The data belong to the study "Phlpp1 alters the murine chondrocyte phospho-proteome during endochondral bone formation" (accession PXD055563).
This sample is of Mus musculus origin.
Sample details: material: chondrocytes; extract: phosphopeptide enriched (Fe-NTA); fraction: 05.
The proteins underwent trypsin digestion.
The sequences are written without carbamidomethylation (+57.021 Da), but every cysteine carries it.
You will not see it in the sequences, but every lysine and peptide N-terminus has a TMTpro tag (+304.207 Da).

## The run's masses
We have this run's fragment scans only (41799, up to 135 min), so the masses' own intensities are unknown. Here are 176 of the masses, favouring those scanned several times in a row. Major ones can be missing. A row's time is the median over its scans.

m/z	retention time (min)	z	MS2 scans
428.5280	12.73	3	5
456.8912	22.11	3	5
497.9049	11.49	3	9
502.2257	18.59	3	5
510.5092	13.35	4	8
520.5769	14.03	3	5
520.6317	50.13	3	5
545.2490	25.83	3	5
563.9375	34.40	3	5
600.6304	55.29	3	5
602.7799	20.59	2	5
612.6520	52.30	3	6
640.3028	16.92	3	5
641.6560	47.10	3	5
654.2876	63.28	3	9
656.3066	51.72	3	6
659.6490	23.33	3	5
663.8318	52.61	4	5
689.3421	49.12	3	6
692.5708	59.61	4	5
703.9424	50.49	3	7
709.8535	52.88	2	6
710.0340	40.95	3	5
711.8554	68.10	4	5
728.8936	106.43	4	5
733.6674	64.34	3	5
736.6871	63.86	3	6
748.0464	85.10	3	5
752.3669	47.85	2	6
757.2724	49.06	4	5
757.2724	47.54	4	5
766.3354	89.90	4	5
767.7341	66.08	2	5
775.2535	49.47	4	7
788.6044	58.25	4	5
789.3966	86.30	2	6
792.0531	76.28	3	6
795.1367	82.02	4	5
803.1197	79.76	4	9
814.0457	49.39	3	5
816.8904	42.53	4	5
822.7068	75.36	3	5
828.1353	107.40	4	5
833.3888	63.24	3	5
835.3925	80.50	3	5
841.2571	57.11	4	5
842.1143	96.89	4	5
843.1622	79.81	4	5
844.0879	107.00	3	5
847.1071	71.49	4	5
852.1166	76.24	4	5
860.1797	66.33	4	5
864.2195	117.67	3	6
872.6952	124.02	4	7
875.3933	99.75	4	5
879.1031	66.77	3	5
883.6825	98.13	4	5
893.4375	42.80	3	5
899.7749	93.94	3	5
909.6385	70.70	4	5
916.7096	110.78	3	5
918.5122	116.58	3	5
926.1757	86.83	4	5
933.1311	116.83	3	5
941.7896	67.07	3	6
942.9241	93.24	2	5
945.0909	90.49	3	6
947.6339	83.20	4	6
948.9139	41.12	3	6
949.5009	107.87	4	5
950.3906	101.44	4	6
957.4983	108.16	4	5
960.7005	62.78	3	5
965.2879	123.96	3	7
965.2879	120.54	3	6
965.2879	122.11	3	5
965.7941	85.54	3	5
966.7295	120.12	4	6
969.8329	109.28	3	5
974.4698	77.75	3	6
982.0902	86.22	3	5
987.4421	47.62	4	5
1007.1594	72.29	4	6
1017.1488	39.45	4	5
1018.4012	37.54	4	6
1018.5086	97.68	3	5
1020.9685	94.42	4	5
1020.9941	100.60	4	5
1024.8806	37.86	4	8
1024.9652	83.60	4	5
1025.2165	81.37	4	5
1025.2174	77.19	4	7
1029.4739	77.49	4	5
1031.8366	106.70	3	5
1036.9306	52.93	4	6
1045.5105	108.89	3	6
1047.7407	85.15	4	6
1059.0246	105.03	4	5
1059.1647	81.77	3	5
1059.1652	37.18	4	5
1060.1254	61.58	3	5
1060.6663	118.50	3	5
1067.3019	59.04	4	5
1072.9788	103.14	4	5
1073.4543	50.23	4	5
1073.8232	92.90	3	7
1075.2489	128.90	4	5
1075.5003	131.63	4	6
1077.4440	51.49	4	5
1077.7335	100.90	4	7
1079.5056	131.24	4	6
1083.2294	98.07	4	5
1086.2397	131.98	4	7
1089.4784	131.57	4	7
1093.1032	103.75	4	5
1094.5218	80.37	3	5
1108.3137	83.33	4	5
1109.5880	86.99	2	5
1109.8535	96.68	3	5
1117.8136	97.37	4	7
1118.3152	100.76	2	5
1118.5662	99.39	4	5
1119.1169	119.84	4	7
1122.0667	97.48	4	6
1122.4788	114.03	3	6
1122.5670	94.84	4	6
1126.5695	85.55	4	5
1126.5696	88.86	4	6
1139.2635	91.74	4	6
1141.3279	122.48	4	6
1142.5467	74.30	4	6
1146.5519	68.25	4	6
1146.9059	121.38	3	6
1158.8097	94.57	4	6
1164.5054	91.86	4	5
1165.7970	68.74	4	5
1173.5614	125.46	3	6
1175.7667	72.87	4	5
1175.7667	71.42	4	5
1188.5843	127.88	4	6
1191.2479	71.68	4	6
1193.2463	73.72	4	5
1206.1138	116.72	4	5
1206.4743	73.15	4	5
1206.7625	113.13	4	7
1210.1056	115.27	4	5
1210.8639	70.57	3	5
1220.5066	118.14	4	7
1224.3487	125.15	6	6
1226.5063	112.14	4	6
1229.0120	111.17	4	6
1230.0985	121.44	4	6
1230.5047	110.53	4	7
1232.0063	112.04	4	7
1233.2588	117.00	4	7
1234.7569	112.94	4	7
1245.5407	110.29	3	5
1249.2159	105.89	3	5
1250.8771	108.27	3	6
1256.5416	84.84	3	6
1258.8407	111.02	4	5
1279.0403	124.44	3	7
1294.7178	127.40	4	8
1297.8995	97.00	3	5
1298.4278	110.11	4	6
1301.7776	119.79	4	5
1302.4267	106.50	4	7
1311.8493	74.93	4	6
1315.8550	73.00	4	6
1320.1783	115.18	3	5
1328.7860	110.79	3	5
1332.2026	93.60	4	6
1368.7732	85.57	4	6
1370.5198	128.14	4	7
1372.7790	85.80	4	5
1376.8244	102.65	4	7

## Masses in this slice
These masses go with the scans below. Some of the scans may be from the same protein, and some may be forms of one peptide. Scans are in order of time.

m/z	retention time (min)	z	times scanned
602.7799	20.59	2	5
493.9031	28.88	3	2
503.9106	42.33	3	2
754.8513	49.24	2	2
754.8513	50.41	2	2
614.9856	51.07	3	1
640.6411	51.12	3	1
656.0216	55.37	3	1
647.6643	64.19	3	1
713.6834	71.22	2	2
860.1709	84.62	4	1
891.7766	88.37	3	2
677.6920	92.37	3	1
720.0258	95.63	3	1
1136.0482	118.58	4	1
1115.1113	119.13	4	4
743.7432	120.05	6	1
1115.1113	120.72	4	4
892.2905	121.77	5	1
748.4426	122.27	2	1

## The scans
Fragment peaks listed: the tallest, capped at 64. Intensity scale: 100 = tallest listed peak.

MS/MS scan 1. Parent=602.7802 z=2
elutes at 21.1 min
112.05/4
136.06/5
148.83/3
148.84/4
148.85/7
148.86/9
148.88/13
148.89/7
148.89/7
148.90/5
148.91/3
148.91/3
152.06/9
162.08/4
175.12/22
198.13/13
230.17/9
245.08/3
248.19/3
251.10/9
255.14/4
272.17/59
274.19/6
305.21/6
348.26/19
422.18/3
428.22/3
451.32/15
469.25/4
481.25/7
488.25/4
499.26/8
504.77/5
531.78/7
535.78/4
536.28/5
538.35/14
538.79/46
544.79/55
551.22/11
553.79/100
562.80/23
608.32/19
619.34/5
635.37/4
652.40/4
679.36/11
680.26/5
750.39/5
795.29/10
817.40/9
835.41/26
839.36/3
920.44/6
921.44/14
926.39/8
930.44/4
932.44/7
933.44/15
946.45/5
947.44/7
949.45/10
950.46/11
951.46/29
Ions assigned: no ion series assigned
Candidates, best first: no confident match

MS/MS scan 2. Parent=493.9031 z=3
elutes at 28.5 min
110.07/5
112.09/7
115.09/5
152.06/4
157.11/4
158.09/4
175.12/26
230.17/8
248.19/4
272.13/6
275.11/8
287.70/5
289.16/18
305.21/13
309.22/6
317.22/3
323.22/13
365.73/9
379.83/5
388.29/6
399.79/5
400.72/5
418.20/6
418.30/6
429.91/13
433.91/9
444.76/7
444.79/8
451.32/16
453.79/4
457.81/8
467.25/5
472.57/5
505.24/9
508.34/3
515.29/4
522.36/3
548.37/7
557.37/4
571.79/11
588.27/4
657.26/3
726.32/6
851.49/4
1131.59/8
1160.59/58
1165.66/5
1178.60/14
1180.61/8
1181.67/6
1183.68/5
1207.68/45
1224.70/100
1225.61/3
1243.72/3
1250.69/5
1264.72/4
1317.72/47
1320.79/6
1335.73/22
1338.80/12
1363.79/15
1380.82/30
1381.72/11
Ions assigned: {"Imm-R-NH3": 112.09, "y1-H2O": 157.11, "y1-NH3": 158.09, "y1": 175.12, "y2-NH3": 272.13, "b2++": 287.70, "y2": 289.16, "intact tag": 305.21, "b4-H3PO4++": 365.73, "y3": 418.20, "b1": 418.30, "p-CH4SO+++": 472.57, "y4": 505.24, "b2-NH3": 557.37, "y5-CH4SO": 588.27}
Candidates, best first: {"LRSS[+79.9663]M[+15.9949]SENR": 0.45, "LRS[+79.9663]SM[+15.9949]SENR": 0.45}

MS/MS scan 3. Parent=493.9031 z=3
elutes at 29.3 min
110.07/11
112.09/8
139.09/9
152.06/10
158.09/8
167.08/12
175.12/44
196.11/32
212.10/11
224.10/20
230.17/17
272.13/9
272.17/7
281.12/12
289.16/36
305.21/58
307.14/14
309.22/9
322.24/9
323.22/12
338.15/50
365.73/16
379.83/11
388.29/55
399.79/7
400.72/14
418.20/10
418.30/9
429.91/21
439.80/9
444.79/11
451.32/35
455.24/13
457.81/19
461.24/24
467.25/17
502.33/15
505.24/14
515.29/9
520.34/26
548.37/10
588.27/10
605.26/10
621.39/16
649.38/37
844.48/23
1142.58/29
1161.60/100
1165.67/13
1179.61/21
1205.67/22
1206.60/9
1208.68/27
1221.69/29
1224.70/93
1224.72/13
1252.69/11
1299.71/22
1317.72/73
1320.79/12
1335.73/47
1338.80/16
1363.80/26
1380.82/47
Ions assigned: {"Imm-R-NH3": 112.09, "y1-NH3": 158.09, "y1": 175.12, "y2-NH3": 272.13, "y2": 289.16, "intact tag": 305.21, "b4-H3PO4++": 365.73, "y3": 418.20, "b1": 418.30, "p-H3PO4+++": 461.24, "y4": 505.24, "y5-CH4SO": 588.27}
Candidates, best first: {"LRS[+79.9663]SM[+15.9949]SENR": 0.50, "LRSS[+79.9663]M[+15.9949]SENR": 0.40}

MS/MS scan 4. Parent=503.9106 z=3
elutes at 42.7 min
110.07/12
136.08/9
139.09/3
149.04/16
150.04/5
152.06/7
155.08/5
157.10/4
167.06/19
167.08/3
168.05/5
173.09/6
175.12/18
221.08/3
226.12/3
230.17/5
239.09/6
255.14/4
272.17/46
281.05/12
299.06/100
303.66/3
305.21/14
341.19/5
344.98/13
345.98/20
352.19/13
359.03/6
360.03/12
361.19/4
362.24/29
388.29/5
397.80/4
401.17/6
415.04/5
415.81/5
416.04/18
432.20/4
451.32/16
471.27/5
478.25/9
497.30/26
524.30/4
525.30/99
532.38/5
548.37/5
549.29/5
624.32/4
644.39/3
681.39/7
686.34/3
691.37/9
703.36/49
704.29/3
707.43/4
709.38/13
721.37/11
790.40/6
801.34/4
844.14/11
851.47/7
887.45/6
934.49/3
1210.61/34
Ions assigned: {"Imm-H": 110.07, "Imm-Y": 136.08, "internal-PG": 155.08, "y1": 175.12, "internal-PGA": 226.12, "y2-NH3": 255.14, "y2": 272.17, "y6-H3PO4++": 303.66, "intact tag": 305.21, "y3-H3PO4": 341.19, "y7-H3PO4++": 352.19, "b1": 362.24, "y7++": 401.17, "y4-H3PO4": 478.25, "a2": 497.30, "b2": 525.30, "y5-H3PO4": 549.29, "a4": 681.39, "b4-H2O": 691.37, "y7-H3PO4": 703.36, "y6": 704.29, "b4": 709.38, "y8-H3PO4": 790.40, "y7": 801.34, "y9-H3PO4": 887.45, "b7": 934.49}
Candidates, best first: {"GYPSPGAHS[+79.9663]PR": 0.99}

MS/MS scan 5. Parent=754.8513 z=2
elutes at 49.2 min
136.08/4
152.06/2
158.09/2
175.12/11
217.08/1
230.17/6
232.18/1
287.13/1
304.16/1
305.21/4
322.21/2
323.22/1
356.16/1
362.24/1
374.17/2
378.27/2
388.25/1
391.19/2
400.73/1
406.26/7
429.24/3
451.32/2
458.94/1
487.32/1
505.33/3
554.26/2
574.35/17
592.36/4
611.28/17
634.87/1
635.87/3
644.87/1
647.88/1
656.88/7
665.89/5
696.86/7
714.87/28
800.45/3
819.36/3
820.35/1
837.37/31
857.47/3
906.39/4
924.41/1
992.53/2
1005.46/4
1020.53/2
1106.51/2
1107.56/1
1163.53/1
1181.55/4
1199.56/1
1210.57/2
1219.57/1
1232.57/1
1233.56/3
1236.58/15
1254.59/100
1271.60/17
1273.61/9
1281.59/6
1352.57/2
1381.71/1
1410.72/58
Ions assigned: {"Imm-Y": 136.08, "y1-NH3": 158.09, "y1": 175.12, "y2-NH3": 287.13, "y2": 304.16, "intact tag": 305.21, "y3-NH3": 374.17, "a1": 378.27, "y3": 391.19, "b1": 406.26, "b2-H2O": 487.32, "b2": 505.33, "y4": 554.26, "b3-H3PO4": 574.35, "y5": 611.28, "b5-H3PO4": 800.45, "y7-H2O": 819.36, "y7-NH3": 820.35, "y7": 837.37, "b6-H3PO4": 857.47, "y8-H3PO4": 906.39, "y9-H3PO4": 1005.46, "b7-H3PO4": 1020.53, "b8-H3PO4": 1107.56}
Candidates, best first: {"TVS[+79.9663]PEGYSER": 0.99}

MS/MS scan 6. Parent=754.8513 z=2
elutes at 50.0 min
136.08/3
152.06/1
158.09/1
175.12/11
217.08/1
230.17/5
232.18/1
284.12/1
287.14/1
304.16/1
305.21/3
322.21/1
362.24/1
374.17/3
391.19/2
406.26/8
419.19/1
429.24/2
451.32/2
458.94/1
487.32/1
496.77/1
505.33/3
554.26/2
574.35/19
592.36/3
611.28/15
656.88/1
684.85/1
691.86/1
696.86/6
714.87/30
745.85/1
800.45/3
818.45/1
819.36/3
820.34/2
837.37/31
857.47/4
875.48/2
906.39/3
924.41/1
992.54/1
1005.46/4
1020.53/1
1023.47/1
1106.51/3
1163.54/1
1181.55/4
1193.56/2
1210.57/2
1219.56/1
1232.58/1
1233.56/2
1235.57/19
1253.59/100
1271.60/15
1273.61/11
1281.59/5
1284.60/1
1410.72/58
Same precursor as scan 5. Shared peaks include scan 5's b1, b2, y1, y2, y3, y4, y5 and y7.
Ions assigned: {"Imm-Y": 136.08, "y1-NH3": 158.09, "y1": 175.12, "internal-PEG": 284.12, "y2-NH3": 287.14, "y2": 304.16, "intact tag": 305.21, "y3-NH3": 374.17, "y3": 391.19, "b1": 406.26, "y7++": 419.19, "b2-H2O": 487.32, "b2": 505.33, "y4": 554.26, "b3-H3PO4": 574.35, "y5": 611.28, "p-H2O++": 745.85, "b5-H3PO4": 800.45, "y7-H2O": 819.36, "y7-NH3": 820.34, "y7": 837.37, "b6-H3PO4": 857.47, "y8-H3PO4": 906.39, "y9-H3PO4": 1005.46, "b7-H3PO4": 1020.53}
Candidates, best first: {"TVS[+79.9663]PEGYSER": 0.99}

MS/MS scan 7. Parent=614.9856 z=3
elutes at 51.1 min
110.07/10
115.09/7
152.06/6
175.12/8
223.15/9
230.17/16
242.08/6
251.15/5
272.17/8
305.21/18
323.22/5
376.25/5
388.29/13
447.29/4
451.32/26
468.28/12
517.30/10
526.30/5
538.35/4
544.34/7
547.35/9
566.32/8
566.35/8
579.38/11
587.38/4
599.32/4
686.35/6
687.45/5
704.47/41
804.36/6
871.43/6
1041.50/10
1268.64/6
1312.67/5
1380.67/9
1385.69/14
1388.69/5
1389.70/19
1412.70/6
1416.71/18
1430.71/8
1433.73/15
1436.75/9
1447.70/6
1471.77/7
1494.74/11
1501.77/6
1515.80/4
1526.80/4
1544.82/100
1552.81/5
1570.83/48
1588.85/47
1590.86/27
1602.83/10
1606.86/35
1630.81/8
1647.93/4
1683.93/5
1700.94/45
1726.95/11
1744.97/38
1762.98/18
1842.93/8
Ions assigned: {"intact tag": 305.21, "y1": 451.32, "b1": 468.28, "b2": 599.32, "b3": 686.35, "y3-NH3": 687.45, "y3": 704.47, "b5": 871.43, "b7-H3PO4": 1041.50}
Candidates, best first: {"YMSGQTS[+79.9663]PRK": 0.85, "another sequence or form": 0.15}

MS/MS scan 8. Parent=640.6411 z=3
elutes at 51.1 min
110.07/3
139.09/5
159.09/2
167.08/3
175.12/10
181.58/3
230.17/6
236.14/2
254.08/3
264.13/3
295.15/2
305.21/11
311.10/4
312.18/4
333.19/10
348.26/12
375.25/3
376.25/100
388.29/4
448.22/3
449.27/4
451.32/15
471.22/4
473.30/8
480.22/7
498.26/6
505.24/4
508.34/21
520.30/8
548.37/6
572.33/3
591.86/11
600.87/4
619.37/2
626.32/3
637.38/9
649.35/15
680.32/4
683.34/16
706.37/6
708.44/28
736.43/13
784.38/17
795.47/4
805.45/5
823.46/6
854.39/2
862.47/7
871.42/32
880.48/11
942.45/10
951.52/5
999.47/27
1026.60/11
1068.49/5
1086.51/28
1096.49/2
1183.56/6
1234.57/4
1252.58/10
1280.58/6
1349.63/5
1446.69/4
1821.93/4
Ions assigned: {"Imm-H": 110.07, "Imm-W": 159.09, "y1": 175.12, "y2-NH3": 295.15, "intact tag": 305.21, "y2": 312.18, "a1": 348.26, "b1": 376.25, "b2": 473.30, "y3": 498.26, "y4": 626.32, "y5": 683.34, "b5-H3PO4": 736.43, "y6": 784.38, "b6-H3PO4": 823.46, "y7-NH3": 854.39, "y7": 871.42, "b7-H3PO4": 880.48, "y8": 942.45, "b8-H3PO4": 951.52, "y9": 999.47, "y10-H2O": 1068.49, "y10": 1086.51, "y11": 1183.56, "y12-H3PO4": 1252.58, "y13-H3PO4": 1349.63, "y14-H3PO4": 1446.69}
Candidates, best first: {"APPS[+79.9663]PSGASTGQWHR": 0.99}

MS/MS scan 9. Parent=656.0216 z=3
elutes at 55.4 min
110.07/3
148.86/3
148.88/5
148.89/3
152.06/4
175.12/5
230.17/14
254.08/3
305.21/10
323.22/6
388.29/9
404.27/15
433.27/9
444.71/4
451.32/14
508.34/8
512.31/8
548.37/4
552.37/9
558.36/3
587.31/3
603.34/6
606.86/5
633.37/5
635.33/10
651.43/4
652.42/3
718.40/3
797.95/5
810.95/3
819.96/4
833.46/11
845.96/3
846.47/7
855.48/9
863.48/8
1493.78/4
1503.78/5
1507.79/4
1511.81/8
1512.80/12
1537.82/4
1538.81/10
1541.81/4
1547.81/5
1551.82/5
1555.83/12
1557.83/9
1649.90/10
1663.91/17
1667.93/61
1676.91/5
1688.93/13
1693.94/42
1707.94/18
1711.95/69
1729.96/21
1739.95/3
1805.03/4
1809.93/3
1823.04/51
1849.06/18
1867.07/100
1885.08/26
Ions assigned: {"intact tag": 305.21, "y4++": 404.27, "b1": 433.27, "y1": 451.32, "y6++": 512.31, "y2": 552.37, "b3-H3PO4": 603.34, "y8++": 633.37, "y3": 651.43}
Candidates, best first: {"QTS[+79.9663]IETDRVTK": 0.60, "QT[+79.9663]SIETDRVTK": 0.30}

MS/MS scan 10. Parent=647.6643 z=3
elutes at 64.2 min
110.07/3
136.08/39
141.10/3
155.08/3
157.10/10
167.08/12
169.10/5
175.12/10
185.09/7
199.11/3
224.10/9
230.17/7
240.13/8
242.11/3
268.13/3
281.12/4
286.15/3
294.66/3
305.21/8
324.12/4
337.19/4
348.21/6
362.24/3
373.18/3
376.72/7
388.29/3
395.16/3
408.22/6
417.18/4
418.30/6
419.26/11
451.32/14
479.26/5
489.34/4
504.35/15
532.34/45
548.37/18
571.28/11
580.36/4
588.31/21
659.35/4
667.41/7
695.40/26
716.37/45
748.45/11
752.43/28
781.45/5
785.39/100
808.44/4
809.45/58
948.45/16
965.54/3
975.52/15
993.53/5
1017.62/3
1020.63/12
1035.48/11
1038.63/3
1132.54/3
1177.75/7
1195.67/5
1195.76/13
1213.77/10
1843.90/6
Ions assigned: {"Imm-Y": 136.08, "intact tag": 305.21, "y3++": 348.21, "y1": 451.32, "y3": 695.40, "y4": 809.45, "y5": 965.54, "b6": 1132.54}
Candidates, best first: {"Y[+79.9663]EDLARNPM[+15.9949]K": 0.90}

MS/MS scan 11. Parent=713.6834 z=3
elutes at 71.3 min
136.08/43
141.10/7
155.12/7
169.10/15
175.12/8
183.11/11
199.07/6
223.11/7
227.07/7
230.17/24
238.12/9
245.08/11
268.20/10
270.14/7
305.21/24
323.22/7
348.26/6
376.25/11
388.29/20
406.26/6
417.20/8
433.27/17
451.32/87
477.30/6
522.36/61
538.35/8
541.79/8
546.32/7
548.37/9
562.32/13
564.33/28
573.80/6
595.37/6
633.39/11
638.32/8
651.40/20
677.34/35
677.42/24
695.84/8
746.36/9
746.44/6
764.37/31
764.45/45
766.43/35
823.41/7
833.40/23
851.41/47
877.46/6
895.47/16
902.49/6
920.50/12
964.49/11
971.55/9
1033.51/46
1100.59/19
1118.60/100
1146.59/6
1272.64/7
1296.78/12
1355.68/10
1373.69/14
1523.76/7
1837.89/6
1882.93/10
Ions assigned: {"internal-ED-H2O": 227.07, "internal-ED": 245.08, "intact tag": 305.21, "b1": 433.27, "y1": 451.32, "y2": 522.36, "b2": 562.32, "y3-H2O": 633.39, "y3": 651.40, "b3": 677.34, "b4-H2O": 746.36, "b4": 764.37, "y4": 766.43, "a5": 823.41, "b5-H2O": 833.40, "b5": 851.41, "y5-H2O": 877.46, "y5": 895.47, "b6": 964.49, "b7-H3PO4": 1033.51, "b8-H3PO4": 1146.59}
Candidates, best first: {"QEDSSLS[+79.9663]LEDEAK": 0.98}

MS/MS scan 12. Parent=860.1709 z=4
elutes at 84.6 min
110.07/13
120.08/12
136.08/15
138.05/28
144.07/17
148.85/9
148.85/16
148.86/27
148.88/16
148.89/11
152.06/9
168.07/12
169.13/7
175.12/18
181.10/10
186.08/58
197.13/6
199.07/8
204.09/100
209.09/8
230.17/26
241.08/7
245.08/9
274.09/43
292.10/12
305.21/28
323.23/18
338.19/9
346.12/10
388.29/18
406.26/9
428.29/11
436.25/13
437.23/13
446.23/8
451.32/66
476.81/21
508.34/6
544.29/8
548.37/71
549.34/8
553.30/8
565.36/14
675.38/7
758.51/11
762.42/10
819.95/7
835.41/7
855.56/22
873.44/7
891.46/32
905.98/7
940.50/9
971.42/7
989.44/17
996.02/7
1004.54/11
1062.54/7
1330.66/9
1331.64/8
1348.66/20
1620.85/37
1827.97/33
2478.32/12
Ions assigned: {"Imm-Y": 136.08, "intact tag": 305.21, "internal-TED": 346.12, "b1": 436.25, "y1": 451.32, "b2": 549.34, "y2": 565.36, "b4-H3PO4": 675.38, "b5-H3PO4": 762.42, "b6-H3PO4": 891.46, "y11-NH3++": 905.98, "y6": 940.50, "b6-H2O": 971.42, "b6": 989.44, "y12++": 996.02, "b7-H3PO4": 1004.54, "y11": 1827.97}
Candidates, best first: {"MLS[+79.9663]GSELTEDYPKENDSSSNNK": 0.98}

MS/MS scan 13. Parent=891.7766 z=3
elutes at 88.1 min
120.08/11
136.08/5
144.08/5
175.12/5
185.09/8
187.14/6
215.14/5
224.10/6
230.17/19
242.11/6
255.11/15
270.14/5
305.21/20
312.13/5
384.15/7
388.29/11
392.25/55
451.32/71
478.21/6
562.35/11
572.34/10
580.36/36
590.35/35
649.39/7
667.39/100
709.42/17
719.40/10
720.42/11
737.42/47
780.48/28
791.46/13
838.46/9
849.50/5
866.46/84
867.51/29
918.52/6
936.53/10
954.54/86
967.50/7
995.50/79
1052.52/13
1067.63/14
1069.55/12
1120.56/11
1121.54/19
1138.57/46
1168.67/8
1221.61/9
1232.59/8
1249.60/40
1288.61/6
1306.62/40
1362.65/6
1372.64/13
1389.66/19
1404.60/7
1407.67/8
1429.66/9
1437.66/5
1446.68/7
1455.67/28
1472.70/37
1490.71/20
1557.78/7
Ions assigned: {"Imm-F": 120.08, "internal-TI-CO": 187.14, "internal-TI": 215.14, "intact tag": 305.21, "b1": 392.25, "y1": 451.32, "a3": 562.35, "b3-H2O": 572.34, "y2": 580.36, "b3": 590.35, "y3-H2O": 649.39, "y3": 667.39, "a4": 709.42, "b4-H2O": 719.40, "b4": 737.42, "y4": 780.48, "a5": 838.46, "y5-H2O": 849.50, "b5": 866.46, "y5": 867.51, "y6-H2O": 936.53, "y6": 954.54, "a6": 967.50, "b6": 995.50, "b7": 1052.52, "y7": 1067.63, "b8-H3PO4": 1121.54, "y8": 1168.67, "b9-H3PO4": 1249.60, "b10-H3PO4": 1306.62, "b10": 1404.60, "b11-H3PO4": 1407.67}
Candidates, best first: {"SPTFEEGS[+79.9663]QGTTISSLSEK": 0.98}

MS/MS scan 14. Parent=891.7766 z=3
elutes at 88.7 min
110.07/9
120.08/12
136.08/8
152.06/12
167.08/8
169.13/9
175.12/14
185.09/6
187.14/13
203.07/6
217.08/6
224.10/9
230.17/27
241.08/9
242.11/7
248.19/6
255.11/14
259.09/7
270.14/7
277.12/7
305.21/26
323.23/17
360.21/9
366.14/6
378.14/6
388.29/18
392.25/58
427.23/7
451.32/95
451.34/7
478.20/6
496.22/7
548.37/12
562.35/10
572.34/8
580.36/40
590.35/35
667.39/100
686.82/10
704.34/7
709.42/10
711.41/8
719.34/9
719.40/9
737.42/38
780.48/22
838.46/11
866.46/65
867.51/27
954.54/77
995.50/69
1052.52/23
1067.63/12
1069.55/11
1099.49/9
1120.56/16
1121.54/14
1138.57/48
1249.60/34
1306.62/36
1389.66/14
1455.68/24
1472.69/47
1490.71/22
The same precursor as scan 13. Shared peaks include that scan's b7, y1, y2, y3, y4, y5, y6 and y7.
Ions assigned: {"Imm-F": 120.08, "internal-SE": 217.08, "internal-EE-H2O": 241.08, "internal-EE": 259.09, "internal-FE": 277.12, "intact tag": 305.21, "b1": 392.25, "y1": 451.32, "a3": 562.35, "b3-H2O": 572.34, "y2": 580.36, "b3": 590.35, "y3": 667.39, "a4": 709.42, "b4-H2O": 719.40, "b4": 737.42, "y4": 780.48, "a5": 838.46, "b5": 866.46, "y5": 867.51, "y6": 954.54, "b6": 995.50, "b7": 1052.52, "y7": 1067.63, "b8-H3PO4": 1121.54, "b9-H3PO4": 1249.60, "b10-H3PO4": 1306.62}
Candidates, best first: {"SPTFEEGS[+79.9663]QGTTISSLSEK": 0.95}

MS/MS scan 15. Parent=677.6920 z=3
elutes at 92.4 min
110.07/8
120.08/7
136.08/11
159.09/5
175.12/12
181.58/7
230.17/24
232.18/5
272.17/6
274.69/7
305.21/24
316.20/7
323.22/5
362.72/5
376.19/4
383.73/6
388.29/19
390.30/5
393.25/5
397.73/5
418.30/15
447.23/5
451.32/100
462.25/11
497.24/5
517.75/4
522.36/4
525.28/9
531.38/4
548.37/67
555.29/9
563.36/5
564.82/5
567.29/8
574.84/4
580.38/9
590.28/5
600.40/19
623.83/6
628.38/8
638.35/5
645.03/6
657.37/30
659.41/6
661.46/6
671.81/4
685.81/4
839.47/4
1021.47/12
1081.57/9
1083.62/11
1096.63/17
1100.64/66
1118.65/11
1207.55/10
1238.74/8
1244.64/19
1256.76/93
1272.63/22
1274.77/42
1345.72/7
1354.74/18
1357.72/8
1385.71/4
Ions assigned: {"Imm-Y": 136.08, "Imm-W": 159.09, "y2++": 274.69, "intact tag": 305.21, "b3-H3PO4++": 316.20, "b4-H3PO4++": 397.73, "y1": 451.32, "b5-H3PO4++": 462.25, "y2": 548.37, "b6-H3PO4++": 555.29, "p-H3PO4+++": 645.03, "y3": 661.46, "b7++": 685.81, "b5": 1021.47, "b6": 1207.55, "b7-H3PO4": 1272.63, "b8-H3PO4": 1385.71}
Candidates, best first: {"RTS[+79.9663]YEWYIPK": 0.75, "RT[+79.9663]SYEWYIPK": 0.25}

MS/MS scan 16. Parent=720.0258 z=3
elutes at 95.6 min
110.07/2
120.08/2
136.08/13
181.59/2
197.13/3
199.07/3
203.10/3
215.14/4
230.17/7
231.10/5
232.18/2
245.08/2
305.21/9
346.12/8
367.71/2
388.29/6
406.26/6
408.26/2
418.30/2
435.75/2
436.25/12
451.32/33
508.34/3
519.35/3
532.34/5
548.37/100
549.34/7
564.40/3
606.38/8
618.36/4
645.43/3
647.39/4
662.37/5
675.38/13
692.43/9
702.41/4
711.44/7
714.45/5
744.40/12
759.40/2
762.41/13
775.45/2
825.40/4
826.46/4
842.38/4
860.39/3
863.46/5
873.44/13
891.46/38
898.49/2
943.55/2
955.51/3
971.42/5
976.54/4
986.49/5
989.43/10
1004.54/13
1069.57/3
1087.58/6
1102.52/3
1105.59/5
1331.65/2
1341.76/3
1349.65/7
Compared with scan 12, this peptide measures about 1279.60 Da lighter. Recurring here: that scan's b1, b2, b6 and y1. Moved by the same mass: that scan's y11 to 548.37 (y2 here).
Ions assigned: {"Imm-Y": 136.08, "internal-LT-H2O": 197.13, "internal-TE-CO": 203.10, "internal-LT": 215.14, "internal-TE": 231.10, "internal-ED": 245.08, "intact tag": 305.21, "internal-TED": 346.12, "a1": 408.26, "b1": 436.25, "y1": 451.32, "y2": 548.37, "b2": 549.34, "b3-H3PO4": 618.36, "b4-H3PO4": 675.38, "y3": 711.44, "b5-H3PO4": 762.41, "y4": 826.46, "b5-H2O": 842.38, "b5": 860.39, "b6-H3PO4": 891.46, "y5": 955.51, "b6-H2O": 971.42, "b6": 989.43, "b7-H3PO4": 1004.54, "b7": 1102.52, "b8-H3PO4": 1105.59, "b10-H3PO4": 1349.65}
Candidates, best first: {"MLS[+79.9663]GSELTEDYPK": 0.99}

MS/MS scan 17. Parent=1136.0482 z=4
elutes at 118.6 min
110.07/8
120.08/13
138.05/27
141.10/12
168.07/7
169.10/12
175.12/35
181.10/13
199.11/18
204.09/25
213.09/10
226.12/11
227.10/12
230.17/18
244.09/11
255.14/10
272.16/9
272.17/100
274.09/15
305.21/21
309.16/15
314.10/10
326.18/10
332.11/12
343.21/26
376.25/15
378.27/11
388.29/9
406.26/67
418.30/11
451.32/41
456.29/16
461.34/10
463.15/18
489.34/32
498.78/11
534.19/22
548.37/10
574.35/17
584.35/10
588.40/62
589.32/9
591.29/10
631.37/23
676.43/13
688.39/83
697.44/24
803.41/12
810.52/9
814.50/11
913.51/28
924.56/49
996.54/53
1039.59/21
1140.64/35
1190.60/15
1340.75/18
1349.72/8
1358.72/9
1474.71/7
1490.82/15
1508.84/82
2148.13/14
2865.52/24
Ions assigned: {"internal-PA-CO": 141.10, "internal-PA": 169.10, "y1": 175.12, "internal-PT-H2O": 181.10, "internal-PT": 199.11, "internal-DP": 213.09, "internal-PQ": 226.12, "internal-QD": 244.09, "internal-ASI": 272.16, "intact tag": 305.21, "y3-NH3": 326.18, "y3": 343.21, "a1": 378.27, "b1": 406.26, "y4": 456.29, "b3": 574.35, "y5": 584.35, "b4": 631.37, "b5": 688.39, "y6": 697.44, "y7": 810.52, "b7": 913.51, "y8": 924.56, "b8-H3PO4": 996.54, "y9": 1039.59, "y10": 1140.64, "y12": 1340.75, "y14-H2O": 1490.82, "y14": 1508.84}
Candidates, best first: {"TPAGGPQT[+79.9663]PTS[+79.9663]TPAPGSATRT[+79.9663]PLTQDPASITDNLLQLPAR": 0.20, "TPAGGPQT[+79.9663]PTS[+79.9663]T[+79.9663]PAPGSATRTPLTQDPASITDNLLQLPAR": 0.15, "TPAGGPQT[+79.9663]PT[+79.9663]STPAPGSATRT[+79.9663]PLTQDPASITDNLLQLPAR": 0.10, "TPAGGPQT[+79.9663]PT[+79.9663]ST[+79.9663]PAPGSATRTPLTQDPASITDNLLQLPAR": 0.10, "another sequence or form": 0.45}

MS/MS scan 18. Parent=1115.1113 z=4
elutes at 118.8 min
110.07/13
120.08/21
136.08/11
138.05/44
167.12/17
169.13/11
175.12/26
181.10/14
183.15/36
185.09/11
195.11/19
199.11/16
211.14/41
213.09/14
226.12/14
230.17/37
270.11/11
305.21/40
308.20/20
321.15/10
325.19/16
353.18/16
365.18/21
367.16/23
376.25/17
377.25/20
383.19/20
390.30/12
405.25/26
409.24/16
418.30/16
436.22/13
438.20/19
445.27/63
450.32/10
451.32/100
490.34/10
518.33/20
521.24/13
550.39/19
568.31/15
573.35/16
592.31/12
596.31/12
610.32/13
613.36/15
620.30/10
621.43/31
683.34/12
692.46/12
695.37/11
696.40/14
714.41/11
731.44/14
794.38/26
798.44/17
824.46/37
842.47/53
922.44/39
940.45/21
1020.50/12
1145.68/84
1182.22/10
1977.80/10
Ions assigned: {"internal-GPD": 270.11, "intact tag": 305.21, "internal-PPL": 308.20, "internal-TPGP": 353.18, "internal-PGPD": 367.16, "b1": 376.25, "internal-PPPL": 405.25, "internal-PTPL": 409.24, "internal-PGPDA": 438.20, "b2-H3PO4": 445.27, "y1": 451.32, "internal-PPPLL": 518.33, "y2": 550.39, "y9++": 573.35, "internal-PATQPP": 592.31, "b4-H3PO4": 613.36, "y3": 621.43, "y4": 692.46, "b5-H3PO4": 714.41, "b5-H2O": 794.38, "b6-H3PO4": 842.47, "b6-H2O": 922.44, "b6": 940.45, "y9": 1145.68}
Candidates, best first: {"AS[+79.9663]PATQPPPLLPPSTPGPDATVVGSAPTPLLPPSATAAVK": 0.90}

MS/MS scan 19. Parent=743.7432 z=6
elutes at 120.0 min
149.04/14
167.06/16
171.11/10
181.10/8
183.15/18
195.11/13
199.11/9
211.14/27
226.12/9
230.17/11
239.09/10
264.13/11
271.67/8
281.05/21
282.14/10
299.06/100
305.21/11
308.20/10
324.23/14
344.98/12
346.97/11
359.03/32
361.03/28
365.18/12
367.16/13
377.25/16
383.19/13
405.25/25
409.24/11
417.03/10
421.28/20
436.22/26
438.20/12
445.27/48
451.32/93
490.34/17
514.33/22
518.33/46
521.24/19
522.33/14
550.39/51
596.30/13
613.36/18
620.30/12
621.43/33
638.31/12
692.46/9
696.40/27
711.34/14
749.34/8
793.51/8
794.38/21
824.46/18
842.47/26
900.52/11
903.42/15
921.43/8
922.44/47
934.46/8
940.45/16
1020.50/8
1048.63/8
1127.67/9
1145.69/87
Same neutral mass as scan 18, in a different charge state. The peaks in common include scan 18's b6, y1, y2, y3, y4 and y9.
Ions assigned: {"internal-PPS-H2O": 264.13, "internal-PPS": 282.14, "intact tag": 305.21, "internal-PPL": 308.20, "internal-PLL": 324.23, "internal-PGPD": 367.16, "internal-PPST": 383.19, "internal-PPPL": 405.25, "internal-PTPL": 409.24, "internal-PPLL": 421.28, "internal-PGPDA": 438.20, "b2-H3PO4": 445.27, "y1": 451.32, "internal-PPPLL": 518.33, "internal-PTPLL": 522.33, "y2": 550.39, "b4-H3PO4": 613.36, "y3": 621.43, "y4": 692.46, "b4": 711.34, "y5": 793.51, "b5-H2O": 794.38, "b6-H3PO4": 842.47, "b6-H2O": 922.44, "b6": 940.45, "y8": 1048.63, "y9-H2O": 1127.67, "y9": 1145.69}
Candidates, best first: {"AS[+79.9663]PATQPPPLLPPSTPGPDATVVGSAPTPLLPPSATAAVK": 0.90}

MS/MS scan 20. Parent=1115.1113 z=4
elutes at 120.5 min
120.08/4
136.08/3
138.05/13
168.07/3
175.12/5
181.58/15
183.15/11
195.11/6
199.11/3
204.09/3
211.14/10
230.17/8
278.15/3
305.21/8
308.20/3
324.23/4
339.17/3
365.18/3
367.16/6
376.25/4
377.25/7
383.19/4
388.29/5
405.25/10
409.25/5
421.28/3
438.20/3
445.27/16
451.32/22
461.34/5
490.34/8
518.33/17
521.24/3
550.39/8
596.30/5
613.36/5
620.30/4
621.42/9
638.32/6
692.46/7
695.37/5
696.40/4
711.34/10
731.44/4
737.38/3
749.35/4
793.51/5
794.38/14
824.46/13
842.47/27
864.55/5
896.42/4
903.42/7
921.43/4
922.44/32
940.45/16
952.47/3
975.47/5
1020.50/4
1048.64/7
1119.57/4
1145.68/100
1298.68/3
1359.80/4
The same precursor as scan 18, but 2 min later. Recurring here: that scan's b1, b6, y1, y2, y3, y4 and y9.
Ions assigned: {"internal-PL-CO": 183.15, "internal-PP": 195.11, "internal-TP": 199.11, "internal-PL": 211.14, "intact tag": 305.21, "internal-PPL": 308.20, "internal-PLL": 324.23, "internal-PGPD": 367.16, "b1": 376.25, "internal-PPST": 383.19, "internal-PPPL": 405.25, "internal-PTPL": 409.25, "internal-PPLL": 421.28, "internal-PGPDA": 438.20, "b2-H3PO4": 445.27, "y1": 451.32, "internal-PPPLL": 518.33, "y2": 550.39, "b4-H3PO4": 613.36, "y3": 621.42, "y4": 692.46, "b4": 711.34, "y5": 793.51, "b5-H2O": 794.38, "b6-H3PO4": 842.47, "y6": 864.55, "b6-H2O": 922.44, "b6": 940.45, "y8": 1048.64, "y9": 1145.68, "b11-H3PO4": 1359.80}
Candidates, best first: {"AS[+79.9663]PATQPPPLLPPSTPGPDATVVGSAPTPLLPPSATAAVK": 0.90}

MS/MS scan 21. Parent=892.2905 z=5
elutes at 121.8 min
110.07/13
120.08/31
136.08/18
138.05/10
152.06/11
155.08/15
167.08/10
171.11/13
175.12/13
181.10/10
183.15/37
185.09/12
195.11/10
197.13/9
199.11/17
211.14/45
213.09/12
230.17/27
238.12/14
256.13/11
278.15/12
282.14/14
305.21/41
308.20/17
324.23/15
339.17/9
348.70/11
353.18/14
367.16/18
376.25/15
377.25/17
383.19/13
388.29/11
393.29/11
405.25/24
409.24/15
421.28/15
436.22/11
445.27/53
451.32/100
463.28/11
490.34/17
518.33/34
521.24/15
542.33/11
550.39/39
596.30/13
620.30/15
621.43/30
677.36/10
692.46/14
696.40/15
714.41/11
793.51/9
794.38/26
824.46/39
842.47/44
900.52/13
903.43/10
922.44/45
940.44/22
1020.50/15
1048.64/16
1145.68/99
The same neutral mass as scan 18, at another charge, but 3 min later. Shared peaks include scan 18's b1, b6, y1, y2, y3, y4 and y9.
Ions assigned: {"internal-TPG-H2O": 238.12, "internal-TPG": 256.13, "internal-PPS": 282.14, "intact tag": 305.21, "internal-PPL": 308.20, "internal-PLL": 324.23, "internal-TPGP": 353.18, "internal-PGPD": 367.16, "b1": 376.25, "internal-PPST": 383.19, "internal-PPPL": 405.25, "internal-PTPL": 409.24, "internal-PPLL": 421.28, "b2-H3PO4": 445.27, "y1": 451.32, "internal-PPPLL": 518.33, "b3-H3PO4": 542.33, "y2": 550.39, "y3": 621.43, "y4": 692.46, "b5-H3PO4": 714.41, "y5": 793.51, "b5-H2O": 794.38, "b6-H3PO4": 842.47, "b6-H2O": 922.44, "b6": 940.44, "y8": 1048.64, "y9": 1145.68}
Candidates, best first: {"AS[+79.9663]PATQPPPLLPPSTPGPDATVVGSAPTPLLPPSATAAVK": 0.90}

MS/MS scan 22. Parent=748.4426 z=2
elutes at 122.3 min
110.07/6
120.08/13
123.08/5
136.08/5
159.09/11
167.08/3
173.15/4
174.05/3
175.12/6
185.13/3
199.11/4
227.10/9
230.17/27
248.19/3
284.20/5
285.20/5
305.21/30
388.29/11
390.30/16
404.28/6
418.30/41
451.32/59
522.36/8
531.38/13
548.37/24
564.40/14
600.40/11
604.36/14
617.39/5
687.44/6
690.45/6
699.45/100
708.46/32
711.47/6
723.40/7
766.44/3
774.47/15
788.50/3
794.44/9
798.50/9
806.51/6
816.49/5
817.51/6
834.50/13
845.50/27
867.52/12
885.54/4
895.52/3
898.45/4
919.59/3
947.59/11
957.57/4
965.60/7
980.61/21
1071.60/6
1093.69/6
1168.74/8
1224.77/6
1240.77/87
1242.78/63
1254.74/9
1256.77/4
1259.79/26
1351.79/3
Ions assigned: {"Imm-F": 120.08, "intact tag": 305.21, "a1": 390.30, "b1": 418.30, "y1": 451.32, "b2": 531.38, "y2": 564.40, "b3-H3PO4": 600.40, "b4-H3PO4": 687.44, "p-H3PO4++": 699.45, "y3": 711.47, "y4": 798.50, "b5-H3PO4": 834.50, "y5-H3PO4": 867.52, "b6-H3PO4": 947.59, "y6-H3PO4": 980.61}
Candidates, best first: {"LLS[+79.9663]SFLK": 0.50, "LIS[+79.9663]SFLK": 0.50}

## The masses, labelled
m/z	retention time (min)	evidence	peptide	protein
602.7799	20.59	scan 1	not assigned	-
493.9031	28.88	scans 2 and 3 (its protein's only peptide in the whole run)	LRS[+79.9663]SM[+15.9949]SENR (site uncertain)	Iqsec1 (rests on one peptide)
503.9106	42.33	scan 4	GYPSPGAHS[+79.9663]PR	Tns2
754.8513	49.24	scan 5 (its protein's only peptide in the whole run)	TVS[+79.9663]PEGYSER	Nktr (rests on one peptide)
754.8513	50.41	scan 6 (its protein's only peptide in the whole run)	TVS[+79.9663]PEGYSER	Nktr (rests on one peptide)
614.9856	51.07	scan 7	YMSGQTS[+79.9663]PRK	Rabgef1
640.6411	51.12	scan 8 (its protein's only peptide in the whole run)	APPS[+79.9663]PSGASTGQWHR	Itpripl2 (rests on one peptide)
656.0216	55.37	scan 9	QTS[+79.9663]IETDRVTK (site uncertain)	Rabgef1
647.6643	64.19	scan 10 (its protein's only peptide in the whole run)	Y[+79.9663]EDLARNPM[+15.9949]K	Chst1 (rests on one peptide)
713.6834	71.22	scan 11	QEDSSLS[+79.9663]LEDEAK	Ubp1
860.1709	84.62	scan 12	MLS[+79.9663]GSELTEDYPKENDSSSNNK	Usp37
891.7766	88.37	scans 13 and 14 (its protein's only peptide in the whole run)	SPTFEEGS[+79.9663]QGTTISSLSEK	Atm (rests on one peptide)
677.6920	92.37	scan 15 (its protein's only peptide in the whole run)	RTS[+79.9663]YEWYIPK (site uncertain)	Trappc11 (rests on one peptide)
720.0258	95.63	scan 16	MLS[+79.9663]GSELTEDYPK	Usp37
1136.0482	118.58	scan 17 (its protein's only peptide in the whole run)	TPAGGPQT[+79.9663]PTS[+79.9663]TPAPGSATRT[+79.9663]PLTQDPASITDNLLQLPAR (only a guess)	Ess2, if the peptide is right (rests on one peptide)
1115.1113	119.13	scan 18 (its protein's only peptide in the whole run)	AS[+79.9663]PATQPPPLLPPSTPGPDATVVGSAPTPLLPPSATAAVK	Khdrbs1 (rests on one peptide)
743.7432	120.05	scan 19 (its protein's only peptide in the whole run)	AS[+79.9663]PATQPPPLLPPSTPGPDATVVGSAPTPLLPPSATAAVK	Khdrbs1 (rests on one peptide)
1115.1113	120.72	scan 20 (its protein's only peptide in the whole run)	AS[+79.9663]PATQPPPLLPPSTPGPDATVVGSAPTPLLPPSATAAVK	Khdrbs1 (rests on one peptide)
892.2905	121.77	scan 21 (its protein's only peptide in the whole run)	AS[+79.9663]PATQPPPLLPPSTPGPDATVVGSAPTPLLPPSATAAVK	Khdrbs1 (rests on one peptide)
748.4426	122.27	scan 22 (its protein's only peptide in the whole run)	LLS[+79.9663]SFLK (I or L uncertain)	Pgm3 (or a close relative) (rests on one peptide)

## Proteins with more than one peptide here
- Scans 7 and 9: 2 peptides of Rab5 GDP/GTP exchange factor (Rabgef1, Q9JM13). These scans cover residues 130-140 and 384-393 of its 491 residues.
- Scans 12 and 16: 2 peptides of Ubiquitin carboxyl-terminal hydrolase 37 (Usp37, Q8C0R0). These scans cover residues 210-231 of its 979 residues.